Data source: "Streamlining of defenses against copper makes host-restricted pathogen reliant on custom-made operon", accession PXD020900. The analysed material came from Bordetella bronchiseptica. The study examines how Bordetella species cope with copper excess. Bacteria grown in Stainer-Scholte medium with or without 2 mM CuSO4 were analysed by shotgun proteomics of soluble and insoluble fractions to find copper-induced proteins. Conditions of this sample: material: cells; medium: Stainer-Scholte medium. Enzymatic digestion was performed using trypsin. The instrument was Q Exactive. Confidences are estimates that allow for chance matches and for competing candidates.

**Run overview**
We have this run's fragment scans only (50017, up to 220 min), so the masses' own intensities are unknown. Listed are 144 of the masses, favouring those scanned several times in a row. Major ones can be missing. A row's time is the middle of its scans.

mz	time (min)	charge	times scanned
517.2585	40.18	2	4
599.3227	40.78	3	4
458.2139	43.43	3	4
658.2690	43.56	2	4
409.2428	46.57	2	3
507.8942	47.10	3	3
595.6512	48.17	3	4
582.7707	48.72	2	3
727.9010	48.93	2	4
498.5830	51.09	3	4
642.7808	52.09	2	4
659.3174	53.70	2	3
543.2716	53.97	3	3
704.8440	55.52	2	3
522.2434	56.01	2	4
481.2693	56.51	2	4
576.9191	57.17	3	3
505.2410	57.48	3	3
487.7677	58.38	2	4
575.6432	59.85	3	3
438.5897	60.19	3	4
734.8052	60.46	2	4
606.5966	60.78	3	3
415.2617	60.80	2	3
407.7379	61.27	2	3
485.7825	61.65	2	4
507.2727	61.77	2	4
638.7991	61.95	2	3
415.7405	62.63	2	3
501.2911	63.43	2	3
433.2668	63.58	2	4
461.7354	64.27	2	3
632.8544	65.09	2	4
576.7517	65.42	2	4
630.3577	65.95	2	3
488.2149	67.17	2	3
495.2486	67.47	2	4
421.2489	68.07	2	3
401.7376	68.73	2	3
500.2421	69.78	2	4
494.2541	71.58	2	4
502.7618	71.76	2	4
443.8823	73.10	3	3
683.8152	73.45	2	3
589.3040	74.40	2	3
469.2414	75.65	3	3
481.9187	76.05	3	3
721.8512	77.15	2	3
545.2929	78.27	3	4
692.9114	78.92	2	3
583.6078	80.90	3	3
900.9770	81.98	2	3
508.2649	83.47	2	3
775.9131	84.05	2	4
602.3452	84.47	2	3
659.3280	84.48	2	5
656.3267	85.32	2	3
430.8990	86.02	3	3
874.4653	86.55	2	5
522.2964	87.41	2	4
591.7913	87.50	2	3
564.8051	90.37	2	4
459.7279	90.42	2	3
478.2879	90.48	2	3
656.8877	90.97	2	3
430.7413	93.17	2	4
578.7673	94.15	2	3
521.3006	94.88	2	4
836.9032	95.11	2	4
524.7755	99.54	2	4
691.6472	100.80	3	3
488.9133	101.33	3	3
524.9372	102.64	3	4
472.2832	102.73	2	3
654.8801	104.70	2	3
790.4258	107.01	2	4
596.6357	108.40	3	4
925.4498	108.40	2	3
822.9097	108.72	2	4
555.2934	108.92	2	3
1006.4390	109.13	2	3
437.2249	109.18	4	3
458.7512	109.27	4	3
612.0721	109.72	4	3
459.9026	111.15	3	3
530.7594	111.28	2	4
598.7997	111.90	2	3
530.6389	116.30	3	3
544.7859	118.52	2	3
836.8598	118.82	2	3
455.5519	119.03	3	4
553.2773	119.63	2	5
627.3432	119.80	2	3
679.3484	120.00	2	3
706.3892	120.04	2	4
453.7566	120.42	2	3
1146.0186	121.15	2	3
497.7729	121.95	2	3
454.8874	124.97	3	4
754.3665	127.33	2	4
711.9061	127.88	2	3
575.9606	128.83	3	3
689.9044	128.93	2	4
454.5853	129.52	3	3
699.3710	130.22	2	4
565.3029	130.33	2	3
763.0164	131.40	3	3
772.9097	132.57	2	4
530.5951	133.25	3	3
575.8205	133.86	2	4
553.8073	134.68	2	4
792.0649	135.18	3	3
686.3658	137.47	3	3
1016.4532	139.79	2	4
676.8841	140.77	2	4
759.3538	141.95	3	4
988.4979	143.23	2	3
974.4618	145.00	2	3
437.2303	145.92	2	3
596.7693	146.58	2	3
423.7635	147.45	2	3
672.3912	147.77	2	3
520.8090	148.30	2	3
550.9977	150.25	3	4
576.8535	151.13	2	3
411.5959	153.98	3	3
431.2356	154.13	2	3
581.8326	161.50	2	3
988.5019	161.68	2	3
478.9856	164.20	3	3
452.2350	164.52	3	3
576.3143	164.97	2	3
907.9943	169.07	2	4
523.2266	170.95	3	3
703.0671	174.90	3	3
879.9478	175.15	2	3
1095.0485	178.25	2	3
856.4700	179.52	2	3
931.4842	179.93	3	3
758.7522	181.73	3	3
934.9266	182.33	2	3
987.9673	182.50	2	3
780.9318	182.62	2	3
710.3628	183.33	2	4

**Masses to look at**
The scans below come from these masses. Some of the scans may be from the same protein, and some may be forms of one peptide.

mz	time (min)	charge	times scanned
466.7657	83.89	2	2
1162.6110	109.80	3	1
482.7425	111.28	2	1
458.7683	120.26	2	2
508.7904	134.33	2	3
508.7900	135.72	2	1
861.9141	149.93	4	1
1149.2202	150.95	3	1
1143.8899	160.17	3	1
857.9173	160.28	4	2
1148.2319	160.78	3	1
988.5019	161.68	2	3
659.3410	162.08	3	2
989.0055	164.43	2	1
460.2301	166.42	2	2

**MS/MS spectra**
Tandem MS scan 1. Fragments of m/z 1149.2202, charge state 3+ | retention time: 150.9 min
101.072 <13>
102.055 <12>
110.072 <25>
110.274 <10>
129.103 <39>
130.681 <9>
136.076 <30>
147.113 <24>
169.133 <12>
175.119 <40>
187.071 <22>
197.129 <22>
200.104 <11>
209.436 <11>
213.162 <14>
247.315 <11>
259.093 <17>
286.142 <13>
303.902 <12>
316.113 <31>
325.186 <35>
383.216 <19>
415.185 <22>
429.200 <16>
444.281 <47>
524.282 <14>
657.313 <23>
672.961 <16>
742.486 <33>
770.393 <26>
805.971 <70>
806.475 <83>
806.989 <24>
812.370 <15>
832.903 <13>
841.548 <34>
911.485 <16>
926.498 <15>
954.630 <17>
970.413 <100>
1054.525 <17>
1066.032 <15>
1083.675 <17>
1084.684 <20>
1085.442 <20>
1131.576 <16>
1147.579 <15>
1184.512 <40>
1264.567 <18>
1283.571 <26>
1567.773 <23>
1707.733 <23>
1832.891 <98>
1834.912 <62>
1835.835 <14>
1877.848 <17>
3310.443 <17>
Peptide call: GAHGATVM[Oxidation]AGGQTIEVAPVQAQAVVDPTGC[Carbamidomethyl]GDAHR with an M+1 precursor (85%)
Protein: Carbohydrate kinase (BB4386, A0A0H3LQU6)
What each peak is:
y1 +R 175.12
y3 +AH 383.22
y9 970.41
y10 +D 1085.44
y11 +V 1184.51
y12 +V 1283.57
b9 812.37
b17 1567.77
b18²⁺ +P 832.90
a2 101.07
internal PVQ 325.19
internal PVQAQ 524.28
imm. E 102.06
imm. H 110.07

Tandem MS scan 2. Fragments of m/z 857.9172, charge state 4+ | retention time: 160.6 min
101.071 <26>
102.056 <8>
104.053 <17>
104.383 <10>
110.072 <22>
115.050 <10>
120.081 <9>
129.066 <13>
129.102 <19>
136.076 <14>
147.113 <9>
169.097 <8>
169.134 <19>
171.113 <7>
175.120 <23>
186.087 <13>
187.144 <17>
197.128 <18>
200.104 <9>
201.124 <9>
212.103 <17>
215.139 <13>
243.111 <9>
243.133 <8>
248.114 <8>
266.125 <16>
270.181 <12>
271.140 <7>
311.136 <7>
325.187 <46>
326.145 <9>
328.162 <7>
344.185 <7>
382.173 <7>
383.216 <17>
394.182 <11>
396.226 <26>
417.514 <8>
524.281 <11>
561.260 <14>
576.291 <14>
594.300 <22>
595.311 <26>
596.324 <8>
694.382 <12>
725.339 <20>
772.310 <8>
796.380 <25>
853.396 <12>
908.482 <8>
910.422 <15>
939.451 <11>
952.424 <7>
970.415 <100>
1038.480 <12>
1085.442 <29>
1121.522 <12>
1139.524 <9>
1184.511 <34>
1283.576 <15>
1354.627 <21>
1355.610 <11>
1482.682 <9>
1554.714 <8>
Peptide call: GAHGATVMAGGQTIEVAPVQAQAVVDPTGC[Carbamidomethyl]GDAHR (99%)
Protein: Carbohydrate kinase (BB4386, A0A0H3LQU6)
What each peak is:
y1 +R 175.12
y3 +AH 383.22
y7 772.31
y9 +PT 970.42
y10 +D 1085.44
y11 +V 1184.51
y12 +V 1283.58
y13 +A 1354.63
y14 +Q 1482.68
y16³⁺ +QA 561.26
y18²⁺ +PV 939.45
b2 +GA 129.07
b3 +H 266.13
b5 +GA 394.18
b7 +TV 594.30
b8 +M 725.34
b9 +A 796.38
b10 +G 853.40
b11 +G 910.42
b12 +Q 1038.48
b13 +T 1139.52
b3-H2O 248.11
b7-H2O 576.29
b13-H2O 1121.52
a2 101.07
internal GG 115.05
internal AP 169.10
internal PV-CO 169.13
internal VA 171.11
internal GQ 186.09
internal TI-CO 187.14
internal PV 197.13
internal QA 200.10
internal TV 201.12
internal TI 215.14
internal GGQ 243.11
internal IE 243.13
internal AVV 270.18
internal AQA 271.14
internal PVQ 325.19
internal QAQ 328.16
internal TIE 344.19
internal APVQ 396.23
internal PVQAQ 524.28
imm. E 102.06
imm. M 104.05
imm. H 110.07

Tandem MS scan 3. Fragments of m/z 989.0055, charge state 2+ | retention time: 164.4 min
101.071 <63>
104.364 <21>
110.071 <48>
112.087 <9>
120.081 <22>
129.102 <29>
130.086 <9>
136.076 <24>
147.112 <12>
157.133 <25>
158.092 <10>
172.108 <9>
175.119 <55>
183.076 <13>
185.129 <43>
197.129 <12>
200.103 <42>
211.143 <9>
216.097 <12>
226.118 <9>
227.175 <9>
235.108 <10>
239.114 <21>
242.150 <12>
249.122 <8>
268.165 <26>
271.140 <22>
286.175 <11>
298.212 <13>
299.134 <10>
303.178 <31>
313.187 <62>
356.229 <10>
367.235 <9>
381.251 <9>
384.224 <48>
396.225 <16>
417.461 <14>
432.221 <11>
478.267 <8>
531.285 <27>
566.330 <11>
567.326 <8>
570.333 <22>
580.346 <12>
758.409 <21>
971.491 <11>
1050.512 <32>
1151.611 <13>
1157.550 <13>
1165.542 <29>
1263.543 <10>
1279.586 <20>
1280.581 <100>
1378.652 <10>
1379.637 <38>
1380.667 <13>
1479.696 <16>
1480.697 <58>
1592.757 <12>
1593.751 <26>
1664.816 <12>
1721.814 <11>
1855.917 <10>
Peptide call: LAQALTVN[Deamidated]DYEAGVVEQR (99%)
Protein: Carbohydrate kinase (BB4386, A0A0H3LQU6)
What each peak is:
y1 +R 175.12
y2 +Q 303.18
y3 +E 432.22
y4 +V 531.29
y7 +AGV 758.41
y9 +YE 1050.51
y10 +D 1165.54
y11 +N[Deamidated] 1280.58
y12 +V 1379.64
y13 +T 1480.70
y14 +L 1593.75
y15 +A 1664.82
b2 +LA 185.13
b3 +Q 313.19
b4 +A 384.22
y1-NH3 158.09
y11-NH3 1263.54
b6-H2O 580.35
a2 157.13
a4 356.23
internal AQ-CO 172.11
internal AQ 200.10
internal ALT-H2O 268.17
internal AQA 271.14
internal ALT 286.18
imm. Q 101.07
imm. R-NH3 112.09
imm. Y 136.08

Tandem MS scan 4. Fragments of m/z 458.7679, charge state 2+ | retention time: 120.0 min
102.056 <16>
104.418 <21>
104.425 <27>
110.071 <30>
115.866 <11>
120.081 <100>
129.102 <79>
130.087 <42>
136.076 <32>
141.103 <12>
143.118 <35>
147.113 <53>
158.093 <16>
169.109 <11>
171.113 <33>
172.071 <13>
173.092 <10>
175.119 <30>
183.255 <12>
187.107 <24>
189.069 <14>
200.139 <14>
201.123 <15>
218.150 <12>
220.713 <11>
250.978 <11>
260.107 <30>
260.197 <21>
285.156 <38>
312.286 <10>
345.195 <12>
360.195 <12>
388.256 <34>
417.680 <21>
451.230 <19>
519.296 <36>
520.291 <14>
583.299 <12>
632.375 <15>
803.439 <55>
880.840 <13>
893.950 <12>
Peptide call: LGNLMGAIK (99%)
Protein: Carbohydrate kinase (BB4386, A0A0H3LQU6)
What each peak is:
y1 +K 147.11
y2 +I 260.20
y4 +GA 388.26
y5 +M 519.30
y6 +L 632.38
y8 +GN 803.44
b2 +LG 171.11
b3 +N 285.16
y1-H2O 129.10
y1-NH3 130.09
a2 143.12
internal MGA 260.11

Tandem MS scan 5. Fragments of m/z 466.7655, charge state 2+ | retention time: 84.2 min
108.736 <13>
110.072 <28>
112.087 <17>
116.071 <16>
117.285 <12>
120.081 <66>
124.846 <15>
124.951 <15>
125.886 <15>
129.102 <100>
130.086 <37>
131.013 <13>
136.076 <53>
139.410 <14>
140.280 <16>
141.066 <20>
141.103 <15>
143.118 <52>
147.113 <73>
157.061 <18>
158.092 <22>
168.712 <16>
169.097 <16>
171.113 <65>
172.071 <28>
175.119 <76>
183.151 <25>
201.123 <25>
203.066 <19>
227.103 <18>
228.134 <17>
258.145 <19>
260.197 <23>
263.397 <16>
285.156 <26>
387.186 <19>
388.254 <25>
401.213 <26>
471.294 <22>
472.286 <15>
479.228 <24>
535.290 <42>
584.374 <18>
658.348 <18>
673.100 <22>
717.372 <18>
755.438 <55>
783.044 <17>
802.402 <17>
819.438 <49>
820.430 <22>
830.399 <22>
Relative to scan 4, this peptide measures about 16.00 Da heavier. Shared peaks include scan 4's b2, b3, y1, y2 and y4. Moved by the same mass: that scan's y5 to 535.29, y8 to 819.44.
Peptide call: LGNLM[Oxidation]GAIK (99%)
Protein: Carbohydrate kinase (BB4386, A0A0H3LQU6)
What each peak is:
y1 +K 147.11
y2 +I 260.20
y4 +GA 388.25
y5 +M[Oxidation] 535.29
y8 +GNL 819.44
b2 +LG 171.11
b3 +N 285.16
y1-H2O 129.10
y1-NH3 130.09
y5-CH4SO 471.29
y6-CH4SO 584.37
y8-CH4SO 755.44
y8-NH3 802.40
a2 143.12

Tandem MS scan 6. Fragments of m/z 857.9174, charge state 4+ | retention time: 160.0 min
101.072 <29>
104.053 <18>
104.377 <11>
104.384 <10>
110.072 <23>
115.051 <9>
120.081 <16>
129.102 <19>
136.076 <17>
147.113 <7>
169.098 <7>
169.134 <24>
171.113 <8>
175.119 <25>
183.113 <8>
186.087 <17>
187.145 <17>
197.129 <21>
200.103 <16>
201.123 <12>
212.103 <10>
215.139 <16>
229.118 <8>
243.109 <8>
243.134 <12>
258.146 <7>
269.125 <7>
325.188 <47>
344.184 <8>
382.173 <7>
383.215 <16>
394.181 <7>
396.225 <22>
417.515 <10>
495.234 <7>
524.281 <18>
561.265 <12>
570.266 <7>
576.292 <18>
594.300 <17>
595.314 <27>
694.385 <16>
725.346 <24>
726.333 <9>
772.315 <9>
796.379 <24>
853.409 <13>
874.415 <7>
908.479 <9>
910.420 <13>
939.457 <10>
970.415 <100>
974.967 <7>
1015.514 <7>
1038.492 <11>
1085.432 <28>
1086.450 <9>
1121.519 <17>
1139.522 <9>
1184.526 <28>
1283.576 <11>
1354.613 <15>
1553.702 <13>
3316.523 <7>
Same precursor as scan 2. The peaks in common include that scan's y7, y9, y10, y11, y12, y13, y16³⁺ and y18²⁺.
Peptide call: GAHGATVMAGGQTIEVAPVQAQAVVDPTGC[Carbamidomethyl]GDAHR (99%)
Protein: Carbohydrate kinase (BB4386, A0A0H3LQU6)
What each peak is:
y1 +R 175.12
y3 +AH 383.22
y7 772.32
y9 +PT 970.42
y10 +D 1085.43
y11 +V 1184.53
y12 +V 1283.58
y13 +A 1354.61
y15 +AQ 1553.70
y16³⁺ +Q 561.27
y18²⁺ +PV 939.46
y19²⁺ +A 974.97
b5 394.18
b6 +T 495.23
b7 +V 594.30
b8 +M 725.35
b9 +A 796.38
b10 +G 853.41
b11 +G 910.42
b12 +Q 1038.49
b13 +T 1139.52
b13²⁺ 570.27
y5-H2O²⁺ 269.13
y20-H2O²⁺ 1015.51
b7-H2O 576.29
b13-H2O 1121.52
a2 101.07
internal GG 115.05
internal AP 169.10
internal PV-CO 169.13
internal VA 171.11
internal TV-H2O 183.11
internal GQ 186.09
internal TI-CO 187.15
internal PV 197.13
internal QA 200.10
internal TV 201.12
internal TI 215.14
internal EV 229.12
internal GGQ 243.11
internal IE 243.13
internal PVQ 325.19
internal TIE 344.18
internal APVQ 396.23
internal PVQAQ 524.28
imm. M 104.05
imm. H 110.07

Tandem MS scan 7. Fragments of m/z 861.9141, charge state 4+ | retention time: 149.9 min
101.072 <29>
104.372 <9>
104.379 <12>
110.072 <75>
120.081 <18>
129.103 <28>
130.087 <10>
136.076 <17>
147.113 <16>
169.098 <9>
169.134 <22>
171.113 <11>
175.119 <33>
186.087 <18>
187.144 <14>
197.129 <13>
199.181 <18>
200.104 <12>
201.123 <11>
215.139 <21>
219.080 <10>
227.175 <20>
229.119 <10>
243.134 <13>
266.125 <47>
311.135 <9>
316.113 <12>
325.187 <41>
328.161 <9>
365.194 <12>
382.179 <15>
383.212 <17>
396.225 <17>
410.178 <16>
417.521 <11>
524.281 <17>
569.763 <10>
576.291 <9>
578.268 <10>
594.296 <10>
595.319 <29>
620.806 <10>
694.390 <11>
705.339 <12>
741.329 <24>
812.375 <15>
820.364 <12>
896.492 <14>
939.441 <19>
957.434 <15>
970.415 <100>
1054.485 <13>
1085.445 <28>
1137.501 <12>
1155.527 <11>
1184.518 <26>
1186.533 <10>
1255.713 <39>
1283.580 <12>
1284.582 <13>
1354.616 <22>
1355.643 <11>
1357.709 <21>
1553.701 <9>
Compared with scan 6, this peptide measures about 15.99 Da heavier. The peaks in common include that scan's y3, y9, y10, y11, y12, y13, y15 and y18²⁺. Shifted by that mass, divided by the ion's charge: that scan's b8 to 741.33, b9 to 812.38, b12 to 1054.49, b13 to 1155.53, b13²⁺ to 578.27.
Peptide call: GAHGATVM[Oxidation]AGGQTIEVAPVQAQAVVDPTGC[Carbamidomethyl]GDAHR (90%)
Protein: Carbohydrate kinase (BB4386, A0A0H3LQU6)
What each peak is:
y1 +R 175.12
y3 +AH 383.21
y9 970.42
y10 +D 1085.45
y11 +V 1184.52
y12 +V 1283.58
y13 +A 1354.62
y15 +AQ 1553.70
y18²⁺ +PVQ 939.44
b3 +GAH 266.13
b7 594.30
b8 +M[Oxidation] 741.33
b9 +A 812.38
b12 +GGQ 1054.49
b13 +T 1155.53
b13²⁺ 578.27
b7-H2O 576.29
b13-H2O 1137.50
a2 101.07
internal AP 169.10
internal PV-CO 169.13
internal VA 171.11
internal GQ 186.09
internal TI-CO 187.14
internal PV 197.13
internal QA 200.10
internal TV 201.12
internal TI 215.14
internal M[Oxidation]A 219.08
internal EV 229.12
internal IE 243.13
internal PVQ 325.19
internal QAQ 328.16
internal APVQ 396.23
internal PVQAQ 524.28
internal PVQAQA 595.32
imm. H 110.07
y12 iso1 1284.58

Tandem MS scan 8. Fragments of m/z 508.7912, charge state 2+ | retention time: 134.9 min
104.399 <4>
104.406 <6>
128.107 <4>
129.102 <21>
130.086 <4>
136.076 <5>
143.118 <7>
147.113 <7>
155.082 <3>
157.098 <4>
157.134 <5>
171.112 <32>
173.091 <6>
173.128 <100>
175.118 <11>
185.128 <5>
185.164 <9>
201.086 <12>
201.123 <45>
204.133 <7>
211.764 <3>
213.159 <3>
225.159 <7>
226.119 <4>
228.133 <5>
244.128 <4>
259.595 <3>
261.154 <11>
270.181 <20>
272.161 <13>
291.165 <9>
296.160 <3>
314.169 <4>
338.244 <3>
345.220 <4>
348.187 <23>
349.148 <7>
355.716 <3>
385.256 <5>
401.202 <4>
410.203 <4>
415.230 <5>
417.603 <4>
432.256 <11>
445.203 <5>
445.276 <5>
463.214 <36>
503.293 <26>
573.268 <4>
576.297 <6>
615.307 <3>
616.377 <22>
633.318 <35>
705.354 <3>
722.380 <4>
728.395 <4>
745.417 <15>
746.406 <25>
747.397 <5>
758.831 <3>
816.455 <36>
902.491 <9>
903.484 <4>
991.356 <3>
Peptide call: SLAEIASGLR (99%)
Protein: Carbohydrate kinase (BB4386, A0A0H3LQU6)
What each peak is:
y1 +R 175.12
y3 +GL 345.22
y4 +S 432.26
y5 +A 503.29
y6 +I 616.38
y7 +E 745.42
y8 +A 816.46
b2 +SL 201.12
b3 +A 272.16
b4 +E 401.20
y4-NH3 415.23
y7-NH3 728.40
a2 173.13
internal GL-CO 143.12
internal LA-CO 157.13
internal GL 171.11
internal AE-CO 173.09
internal LA 185.13
internal AE 201.09
internal LAE-H2O 296.16
internal LAE 314.17

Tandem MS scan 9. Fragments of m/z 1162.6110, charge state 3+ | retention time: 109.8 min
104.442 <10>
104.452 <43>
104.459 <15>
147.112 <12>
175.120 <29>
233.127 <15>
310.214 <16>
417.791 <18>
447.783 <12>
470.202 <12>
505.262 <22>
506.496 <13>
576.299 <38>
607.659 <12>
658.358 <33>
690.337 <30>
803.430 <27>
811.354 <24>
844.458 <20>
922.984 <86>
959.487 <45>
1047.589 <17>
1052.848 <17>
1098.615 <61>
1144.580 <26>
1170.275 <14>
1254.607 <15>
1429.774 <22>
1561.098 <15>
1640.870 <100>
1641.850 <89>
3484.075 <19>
Peptide call: unidentified

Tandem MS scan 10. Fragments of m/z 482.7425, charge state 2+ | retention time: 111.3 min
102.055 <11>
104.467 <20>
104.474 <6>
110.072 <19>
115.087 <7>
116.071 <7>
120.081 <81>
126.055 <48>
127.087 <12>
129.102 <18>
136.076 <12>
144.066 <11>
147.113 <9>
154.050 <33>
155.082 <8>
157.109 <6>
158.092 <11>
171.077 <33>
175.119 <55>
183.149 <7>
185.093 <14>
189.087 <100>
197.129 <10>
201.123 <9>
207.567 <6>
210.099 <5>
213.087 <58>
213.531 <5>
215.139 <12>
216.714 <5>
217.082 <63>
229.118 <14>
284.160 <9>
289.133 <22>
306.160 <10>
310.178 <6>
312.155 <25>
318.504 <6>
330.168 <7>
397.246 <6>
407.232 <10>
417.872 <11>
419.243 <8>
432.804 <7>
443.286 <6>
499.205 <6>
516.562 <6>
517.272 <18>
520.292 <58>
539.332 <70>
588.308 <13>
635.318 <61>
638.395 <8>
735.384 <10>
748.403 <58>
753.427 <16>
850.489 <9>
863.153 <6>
Peptide call: SEIDTLMR (99%)
Protein: Carbohydrate kinase (BB4386, A0A0H3LQU6)
What each peak is:
y1 +R 175.12
y2 +M 306.16
y3 +L 419.24
y4 +T 520.29
y5 +D 635.32
y6 +I 748.40
b2 +SE 217.08
b3 +I 330.17
y1-H2O 157.11
y1-NH3 158.09
y2-NH3 289.13
b3-H2O 312.16
a2 189.09
internal TL-H2O 197.13
internal ID-CO 201.12
internal TL 215.14
internal ID 229.12
imm. E 102.06

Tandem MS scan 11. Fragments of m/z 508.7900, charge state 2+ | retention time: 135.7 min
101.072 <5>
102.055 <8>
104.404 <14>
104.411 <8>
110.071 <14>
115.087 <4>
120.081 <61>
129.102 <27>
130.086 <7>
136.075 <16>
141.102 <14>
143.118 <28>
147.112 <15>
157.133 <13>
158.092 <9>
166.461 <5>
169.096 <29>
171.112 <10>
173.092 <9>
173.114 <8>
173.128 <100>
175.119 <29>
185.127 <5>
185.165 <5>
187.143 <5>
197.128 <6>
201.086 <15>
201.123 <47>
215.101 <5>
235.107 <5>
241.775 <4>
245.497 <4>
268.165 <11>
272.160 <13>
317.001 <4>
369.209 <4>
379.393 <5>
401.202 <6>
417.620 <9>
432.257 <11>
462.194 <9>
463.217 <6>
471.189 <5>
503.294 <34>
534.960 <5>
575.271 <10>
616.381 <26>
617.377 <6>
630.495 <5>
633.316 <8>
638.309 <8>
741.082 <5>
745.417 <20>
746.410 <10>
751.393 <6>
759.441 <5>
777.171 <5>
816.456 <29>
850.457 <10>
The same precursor as scan 8. Shared peaks include that scan's b3, b4, y1, y4, y5, y6, y7 and y8.
Peptide call: SLAEIASGLR (99%)
Protein: Carbohydrate kinase (BB4386, A0A0H3LQU6)
What each peak is:
y1 +R 175.12
y4 +SGL 432.26
y5 +A 503.29
y6 +I 616.38
y7 +E 745.42
y8 +A 816.46
b2 +SL 201.12
b3 +A 272.16
b4 +E 401.20
y1-NH3 158.09
a2 173.13
internal GL-CO 143.12
internal LA-CO 157.13
internal GL 171.11
internal AE-CO 173.09
internal LA 185.13
internal AE 201.09
imm. E 102.06

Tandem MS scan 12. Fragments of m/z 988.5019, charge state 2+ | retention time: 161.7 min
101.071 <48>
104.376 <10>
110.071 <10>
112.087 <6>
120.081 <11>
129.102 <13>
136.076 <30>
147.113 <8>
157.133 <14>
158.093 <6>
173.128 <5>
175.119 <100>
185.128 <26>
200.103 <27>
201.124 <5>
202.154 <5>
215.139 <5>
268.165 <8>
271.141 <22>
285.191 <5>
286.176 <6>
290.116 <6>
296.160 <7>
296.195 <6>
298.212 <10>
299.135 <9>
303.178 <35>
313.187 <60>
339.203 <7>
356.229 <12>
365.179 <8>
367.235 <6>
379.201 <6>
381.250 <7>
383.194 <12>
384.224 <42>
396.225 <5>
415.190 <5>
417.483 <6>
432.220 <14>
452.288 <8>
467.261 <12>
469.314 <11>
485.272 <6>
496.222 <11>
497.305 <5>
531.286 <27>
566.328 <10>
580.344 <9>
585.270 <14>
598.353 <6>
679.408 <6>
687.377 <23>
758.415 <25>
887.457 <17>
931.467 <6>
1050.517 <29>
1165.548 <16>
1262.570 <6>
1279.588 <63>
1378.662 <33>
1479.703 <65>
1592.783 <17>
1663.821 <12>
Compared with scan 3, this peptide measures about 1.01 Da lighter. The peaks in common include scan 3's b4, y1, y2, y3, y4, y7, y9 and y10. Shifted by that mass: scan 3's y11 to 1279.59, y13 to 1479.70, y15 to 1663.82.
Peptide call: LAQALTVNDYEAGVVEQR (90%)
Protein: Carbohydrate kinase (BB4386, A0A0H3LQU6)
What each peak is:
y1 +R 175.12
y2 +Q 303.18
y3 +E 432.22
y4 +V 531.29
y6 +GV 687.38
y7 +A 758.42
y8 +E 887.46
y9 +Y 1050.52
y10 +D 1165.55
y11 +N 1279.59
y12 +V 1378.66
y13 +T 1479.70
y14 +L 1592.78
y15 +A 1663.82
b2 +LA 185.13
b3 +Q 313.19
b4 +A 384.22
b5 +L 497.31
b6 +T 598.35
y1-NH3 158.09
y3-NH3 415.19
y11-NH3 1262.57
b3-NH3 296.16
b6-H2O 580.34
b7-H2O 679.41
a2 157.13
a3 285.19
a4 356.23
a5 469.31
internal TV-CO 173.13
internal AQ 200.10
internal TV 201.12
internal LT 215.14
internal ALT-H2O 268.17
internal AQA 271.14
internal ALT 286.18
imm. Q 101.07
imm. R-NH3 112.09
imm. Y 136.08

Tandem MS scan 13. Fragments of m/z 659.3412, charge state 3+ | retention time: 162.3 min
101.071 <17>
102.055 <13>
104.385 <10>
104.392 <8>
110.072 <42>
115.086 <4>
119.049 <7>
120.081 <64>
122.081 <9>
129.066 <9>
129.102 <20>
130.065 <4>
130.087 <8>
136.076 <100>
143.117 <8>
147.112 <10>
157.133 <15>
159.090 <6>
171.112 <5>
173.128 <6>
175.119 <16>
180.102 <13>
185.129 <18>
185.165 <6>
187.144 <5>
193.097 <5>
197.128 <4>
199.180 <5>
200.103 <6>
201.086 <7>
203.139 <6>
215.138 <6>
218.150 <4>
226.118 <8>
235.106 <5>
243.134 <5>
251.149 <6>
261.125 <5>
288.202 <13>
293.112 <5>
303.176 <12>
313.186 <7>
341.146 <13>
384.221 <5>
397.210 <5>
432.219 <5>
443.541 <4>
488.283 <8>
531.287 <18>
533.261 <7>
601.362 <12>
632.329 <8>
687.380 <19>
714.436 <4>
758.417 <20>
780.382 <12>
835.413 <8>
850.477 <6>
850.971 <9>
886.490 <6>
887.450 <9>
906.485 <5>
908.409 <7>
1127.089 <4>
Same neutral mass as scan 12, in a different charge state. The peaks in common include scan 12's b4, y1, y2, y3, y4, y6, y7 and y8.
Peptide call: LAQALTVNDYEAGVVEQR (99%)
Protein: Carbohydrate kinase (BB4386, A0A0H3LQU6)
What each peak is:
y1 +R 175.12
y2 +Q 303.18
y3 +E 432.22
y4 +V 531.29
y6 +GV 687.38
y7 +A 758.42
y8 +E 887.45
b2 +LA 185.13
b3 +Q 313.19
b4 +A 384.22
a2 157.13
imm. Q 101.07
imm. E 102.06
imm. Y 136.08

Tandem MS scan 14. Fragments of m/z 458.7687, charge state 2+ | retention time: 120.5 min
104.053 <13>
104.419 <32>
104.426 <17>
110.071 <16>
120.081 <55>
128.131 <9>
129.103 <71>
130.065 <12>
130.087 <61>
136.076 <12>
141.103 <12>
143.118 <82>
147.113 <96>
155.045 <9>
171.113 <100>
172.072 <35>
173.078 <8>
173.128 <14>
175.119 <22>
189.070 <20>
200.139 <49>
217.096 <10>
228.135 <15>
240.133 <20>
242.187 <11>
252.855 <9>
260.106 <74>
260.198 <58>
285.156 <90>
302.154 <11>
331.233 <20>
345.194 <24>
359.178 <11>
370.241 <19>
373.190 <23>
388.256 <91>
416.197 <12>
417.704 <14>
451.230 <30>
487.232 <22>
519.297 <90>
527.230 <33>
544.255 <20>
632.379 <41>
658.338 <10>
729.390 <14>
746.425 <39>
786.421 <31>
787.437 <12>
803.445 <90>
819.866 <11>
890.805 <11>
The same precursor as scan 4. Shared peaks include scan 4's b2, b3, y1, y2, y4, y5, y6 and y8.
Peptide call: LGNLMGAIK (99%)
Protein: Carbohydrate kinase (BB4386, A0A0H3LQU6)
What each peak is:
y1 +K 147.11
y2 +I 260.20
y3 +A 331.23
y4 +G 388.26
y5 +M 519.30
y6 +L 632.38
y7 +N 746.43
y8 +G 803.45
b2 +LG 171.11
b3 +N 285.16
y1-H2O 129.10
y1-NH3 130.09
y2-H2O 242.19
y8-NH3 786.42
a2 143.12
internal GN 172.07
internal MG 189.07
internal NL-CO 200.14
internal NL 228.14
internal MGA 260.11
internal LMG 302.15
internal NLM 359.18
internal LMGA 373.19
internal GNLM 416.20
imm. M 104.05

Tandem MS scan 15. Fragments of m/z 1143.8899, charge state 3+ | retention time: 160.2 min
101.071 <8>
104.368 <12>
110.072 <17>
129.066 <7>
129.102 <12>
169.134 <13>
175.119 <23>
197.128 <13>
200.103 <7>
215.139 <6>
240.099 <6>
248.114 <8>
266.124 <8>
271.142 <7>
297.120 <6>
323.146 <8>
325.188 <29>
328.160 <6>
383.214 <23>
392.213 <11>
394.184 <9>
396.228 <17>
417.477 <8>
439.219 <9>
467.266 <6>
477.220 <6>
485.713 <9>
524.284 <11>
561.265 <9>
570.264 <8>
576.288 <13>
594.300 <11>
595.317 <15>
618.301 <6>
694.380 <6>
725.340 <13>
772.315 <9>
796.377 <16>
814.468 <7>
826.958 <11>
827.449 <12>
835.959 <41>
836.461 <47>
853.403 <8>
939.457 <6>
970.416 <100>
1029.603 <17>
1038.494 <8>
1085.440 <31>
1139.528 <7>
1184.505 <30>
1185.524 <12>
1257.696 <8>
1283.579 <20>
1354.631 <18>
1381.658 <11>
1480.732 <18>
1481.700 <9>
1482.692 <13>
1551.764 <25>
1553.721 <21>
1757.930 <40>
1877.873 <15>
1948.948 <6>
Peptide call: GAHGATVMAGGQTIEVAPVQAQAVVDPTGC[Carbamidomethyl]GDAHR with an M+1 precursor (99%)
Protein: Carbohydrate kinase (BB4386, A0A0H3LQU6)
What each peak is:
y1 +R 175.12
y3 +AH 383.21
y7 772.32
y9 +PT 970.42
y9²⁺ 485.71
y10 +D 1085.44
y11 +V 1184.51
y12 +V 1283.58
y13 +A 1354.63
y14 +Q 1482.69
y15 +A 1553.72
y18 +PVQ 1877.87
y18²⁺ 939.46
y19 +A 1948.95
b2 +GA 129.07
b3 +H 266.12
b4 +G 323.15
b5 +A 394.18
b7 +TV 594.30
b8 +M 725.34
b9 +A 796.38
b10 +G 853.40
b12 +GQ 1038.49
b13 +T 1139.53
b13²⁺ 570.26
b15 +IE 1381.66
b16 +V 1480.73
b17 +A 1551.76
b3-H2O 248.11
b6-H2O 477.22
b7-H2O 576.29
b13-H2O²⁺ 561.27
b14-NH3²⁺ 618.30
a2 101.07
internal PV-CO 169.13
internal PV 197.13
internal QA 200.10
internal TI 215.14
internal AQA 271.14
internal PVQ 325.19
internal QAQ 328.16
internal APVQ 396.23
internal PVQAQ 524.28
internal PVQAQA 595.32
imm. H 110.07

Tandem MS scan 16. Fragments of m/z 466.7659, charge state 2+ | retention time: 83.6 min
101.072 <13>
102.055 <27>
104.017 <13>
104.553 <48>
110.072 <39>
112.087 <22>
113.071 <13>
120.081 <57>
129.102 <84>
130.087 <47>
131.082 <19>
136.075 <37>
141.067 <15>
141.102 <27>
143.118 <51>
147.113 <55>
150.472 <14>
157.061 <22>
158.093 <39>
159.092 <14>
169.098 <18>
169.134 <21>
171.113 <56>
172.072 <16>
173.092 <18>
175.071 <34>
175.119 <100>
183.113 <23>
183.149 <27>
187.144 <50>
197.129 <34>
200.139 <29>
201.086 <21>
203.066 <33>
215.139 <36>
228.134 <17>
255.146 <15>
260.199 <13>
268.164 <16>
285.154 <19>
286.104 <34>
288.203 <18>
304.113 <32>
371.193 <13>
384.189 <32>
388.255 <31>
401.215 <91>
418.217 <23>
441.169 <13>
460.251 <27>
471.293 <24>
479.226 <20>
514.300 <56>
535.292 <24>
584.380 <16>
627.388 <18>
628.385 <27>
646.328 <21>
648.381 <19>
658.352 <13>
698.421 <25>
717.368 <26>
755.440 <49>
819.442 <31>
The same precursor as scan 5. Recurring here: that scan's b2, b3, y1, y2, y4, y5 and y8.
Peptide call: LGNLM[Oxidation]GAIK (99%)
Protein: Carbohydrate kinase (BB4386, A0A0H3LQU6)
What each peak is:
y1 +K 147.11
y2 +I 260.20
y4 +GA 388.26
y5 +M[Oxidation] 535.29
y6 +L 648.38
y8 +GN 819.44
b2 +LG 171.11
b3 +N 285.15
y1-H2O 129.10
y1-NH3 130.09
y5-CH4SO 471.29
y6-CH4SO 584.38
y7-CH4SO 698.42
y8-CH4SO 755.44
a2 143.12

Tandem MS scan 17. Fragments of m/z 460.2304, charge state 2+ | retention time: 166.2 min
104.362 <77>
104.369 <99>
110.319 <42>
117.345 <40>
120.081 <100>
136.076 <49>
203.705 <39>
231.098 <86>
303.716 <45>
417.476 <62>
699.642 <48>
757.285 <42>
Peptide call: ANYGIGLPD (60%)
Protein: Carbohydrate kinase (BB4386, A0A0H3LQU6), if the peptide is right
What each peak is:
y2 +PD 231.10
imm. Y 136.08

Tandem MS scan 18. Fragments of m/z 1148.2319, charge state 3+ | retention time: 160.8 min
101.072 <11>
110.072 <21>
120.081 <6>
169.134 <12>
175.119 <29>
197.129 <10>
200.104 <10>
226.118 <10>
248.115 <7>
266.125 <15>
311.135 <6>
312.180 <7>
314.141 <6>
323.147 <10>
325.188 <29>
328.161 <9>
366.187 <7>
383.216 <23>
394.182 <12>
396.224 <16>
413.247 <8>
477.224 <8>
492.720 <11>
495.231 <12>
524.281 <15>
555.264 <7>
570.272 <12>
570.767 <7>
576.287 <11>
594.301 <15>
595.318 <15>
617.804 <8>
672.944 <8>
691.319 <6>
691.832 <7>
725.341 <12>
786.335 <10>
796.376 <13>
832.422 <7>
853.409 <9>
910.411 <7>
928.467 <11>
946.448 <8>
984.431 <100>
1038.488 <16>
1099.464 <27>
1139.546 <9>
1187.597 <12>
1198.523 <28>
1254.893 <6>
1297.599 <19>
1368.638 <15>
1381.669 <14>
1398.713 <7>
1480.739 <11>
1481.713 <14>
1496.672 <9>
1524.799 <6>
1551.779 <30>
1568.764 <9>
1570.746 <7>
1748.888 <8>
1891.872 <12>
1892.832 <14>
Relative to scan 6, the neutral mass is about 14.03 Da heavier. Recurring here: that scan's b9, b10, b11, b12, b13, b13²⁺, y1 and y3. Shifted by that mass: that scan's y7 to 786.34, y9 to 984.43, y10 to 1099.46, y12 to 1297.60, y13 to 1368.64.
Peptide call: GAHGATVMAGGQTIEVAPVQAQAVVDPTGC[Propionamide]GDAHR (75%)
Protein: Carbohydrate kinase (BB4386, A0A0H3LQU6), if the peptide is right
What each peak is:
y1 +R 175.12
y2 +H 312.18
y3 +A 383.22
y5 +GD 555.26
y7 +GC[Propionamide] 786.34
y9 +PT 984.43
y9²⁺ 492.72
y10 +D 1099.46
y11 +V 1198.52
y12 +V 1297.60
y13 +A 1368.64
y14 +Q 1496.67
y18 1891.87
y18²⁺ 946.45
b3 +GAH 266.13
b4 +G 323.15
b5 +A 394.18
b6 +T 495.23
b6²⁺ 248.12
b7 +V 594.30
b8 +M 725.34
b9 +A 796.38
b10 +G 853.41
b11 +G 910.41
b12 +Q 1038.49
b13 +T 1139.55
b13²⁺ 570.27
b15 +IE 1381.67
b15²⁺ 691.32
b16 +V 1480.74
b17 +A 1551.78
y3-NH3 366.19
b6-H2O 477.22
b7-H2O 576.29
b14-H2O²⁺ 617.80
a2 101.07
internal PV-CO 169.13
internal PV 197.13
internal QA 200.10
internal PVQ 325.19
internal QAQ 328.16
internal APVQ 396.22
internal PVQAQ 524.28
internal PVQAQA 595.32
imm. H 110.07

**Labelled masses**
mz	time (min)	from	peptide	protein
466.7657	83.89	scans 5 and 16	LGNLM[Oxidation]GAIK	Carbohydrate kinase (A0A0H3LQU6)
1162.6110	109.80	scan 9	unknown	-
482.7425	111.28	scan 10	SEIDTLMR	Carbohydrate kinase (A0A0H3LQU6)
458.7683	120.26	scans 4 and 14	LGNLMGAIK	Carbohydrate kinase (A0A0H3LQU6)
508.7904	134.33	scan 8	SLAEIASGLR	Carbohydrate kinase (A0A0H3LQU6)
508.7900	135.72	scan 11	SLAEIASGLR	Carbohydrate kinase (A0A0H3LQU6)
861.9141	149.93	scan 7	GAHGATVM[Oxidation]AGGQTIEVAPVQAQAVVDPTGC[Carbamidomethyl]GDAHR	Carbohydrate kinase (A0A0H3LQU6)
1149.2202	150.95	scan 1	GAHGATVM[Oxidation]AGGQTIEVAPVQAQAVVDPTGC[Carbamidomethyl]GDAHR with an M+1 precursor	Carbohydrate kinase (A0A0H3LQU6)
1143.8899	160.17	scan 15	GAHGATVMAGGQTIEVAPVQAQAVVDPTGC[Carbamidomethyl]GDAHR with an M+1 precursor	Carbohydrate kinase (A0A0H3LQU6)
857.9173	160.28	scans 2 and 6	GAHGATVMAGGQTIEVAPVQAQAVVDPTGC[Carbamidomethyl]GDAHR	Carbohydrate kinase (A0A0H3LQU6)
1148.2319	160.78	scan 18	GAHGATVMAGGQTIEVAPVQAQAVVDPTGC[Propionamide]GDAHR (uncertain)	Carbohydrate kinase (A0A0H3LQU6), if the peptide is right
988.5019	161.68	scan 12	LAQALTVNDYEAGVVEQR	Carbohydrate kinase (A0A0H3LQU6)
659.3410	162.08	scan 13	LAQALTVNDYEAGVVEQR	Carbohydrate kinase (A0A0H3LQU6)
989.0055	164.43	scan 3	LAQALTVN[Deamidated]DYEAGVVEQR	Carbohydrate kinase (A0A0H3LQU6)
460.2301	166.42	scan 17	ANYGIGLPD (uncertain)	Carbohydrate kinase (A0A0H3LQU6), if the peptide is right

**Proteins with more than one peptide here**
- Scans 1, 2, 3, 4, 5, 6, 7, 8, 10, 11, 12, 13, 14, 15 and 16: 5 peptides of Carbohydrate kinase (BB4386, A0A0H3LQU6). These scans cover residues 185-202, 206-215, 222-256, 275-283 and 297-304 of its 313 residues. Scans 17 and 18 may belong here too.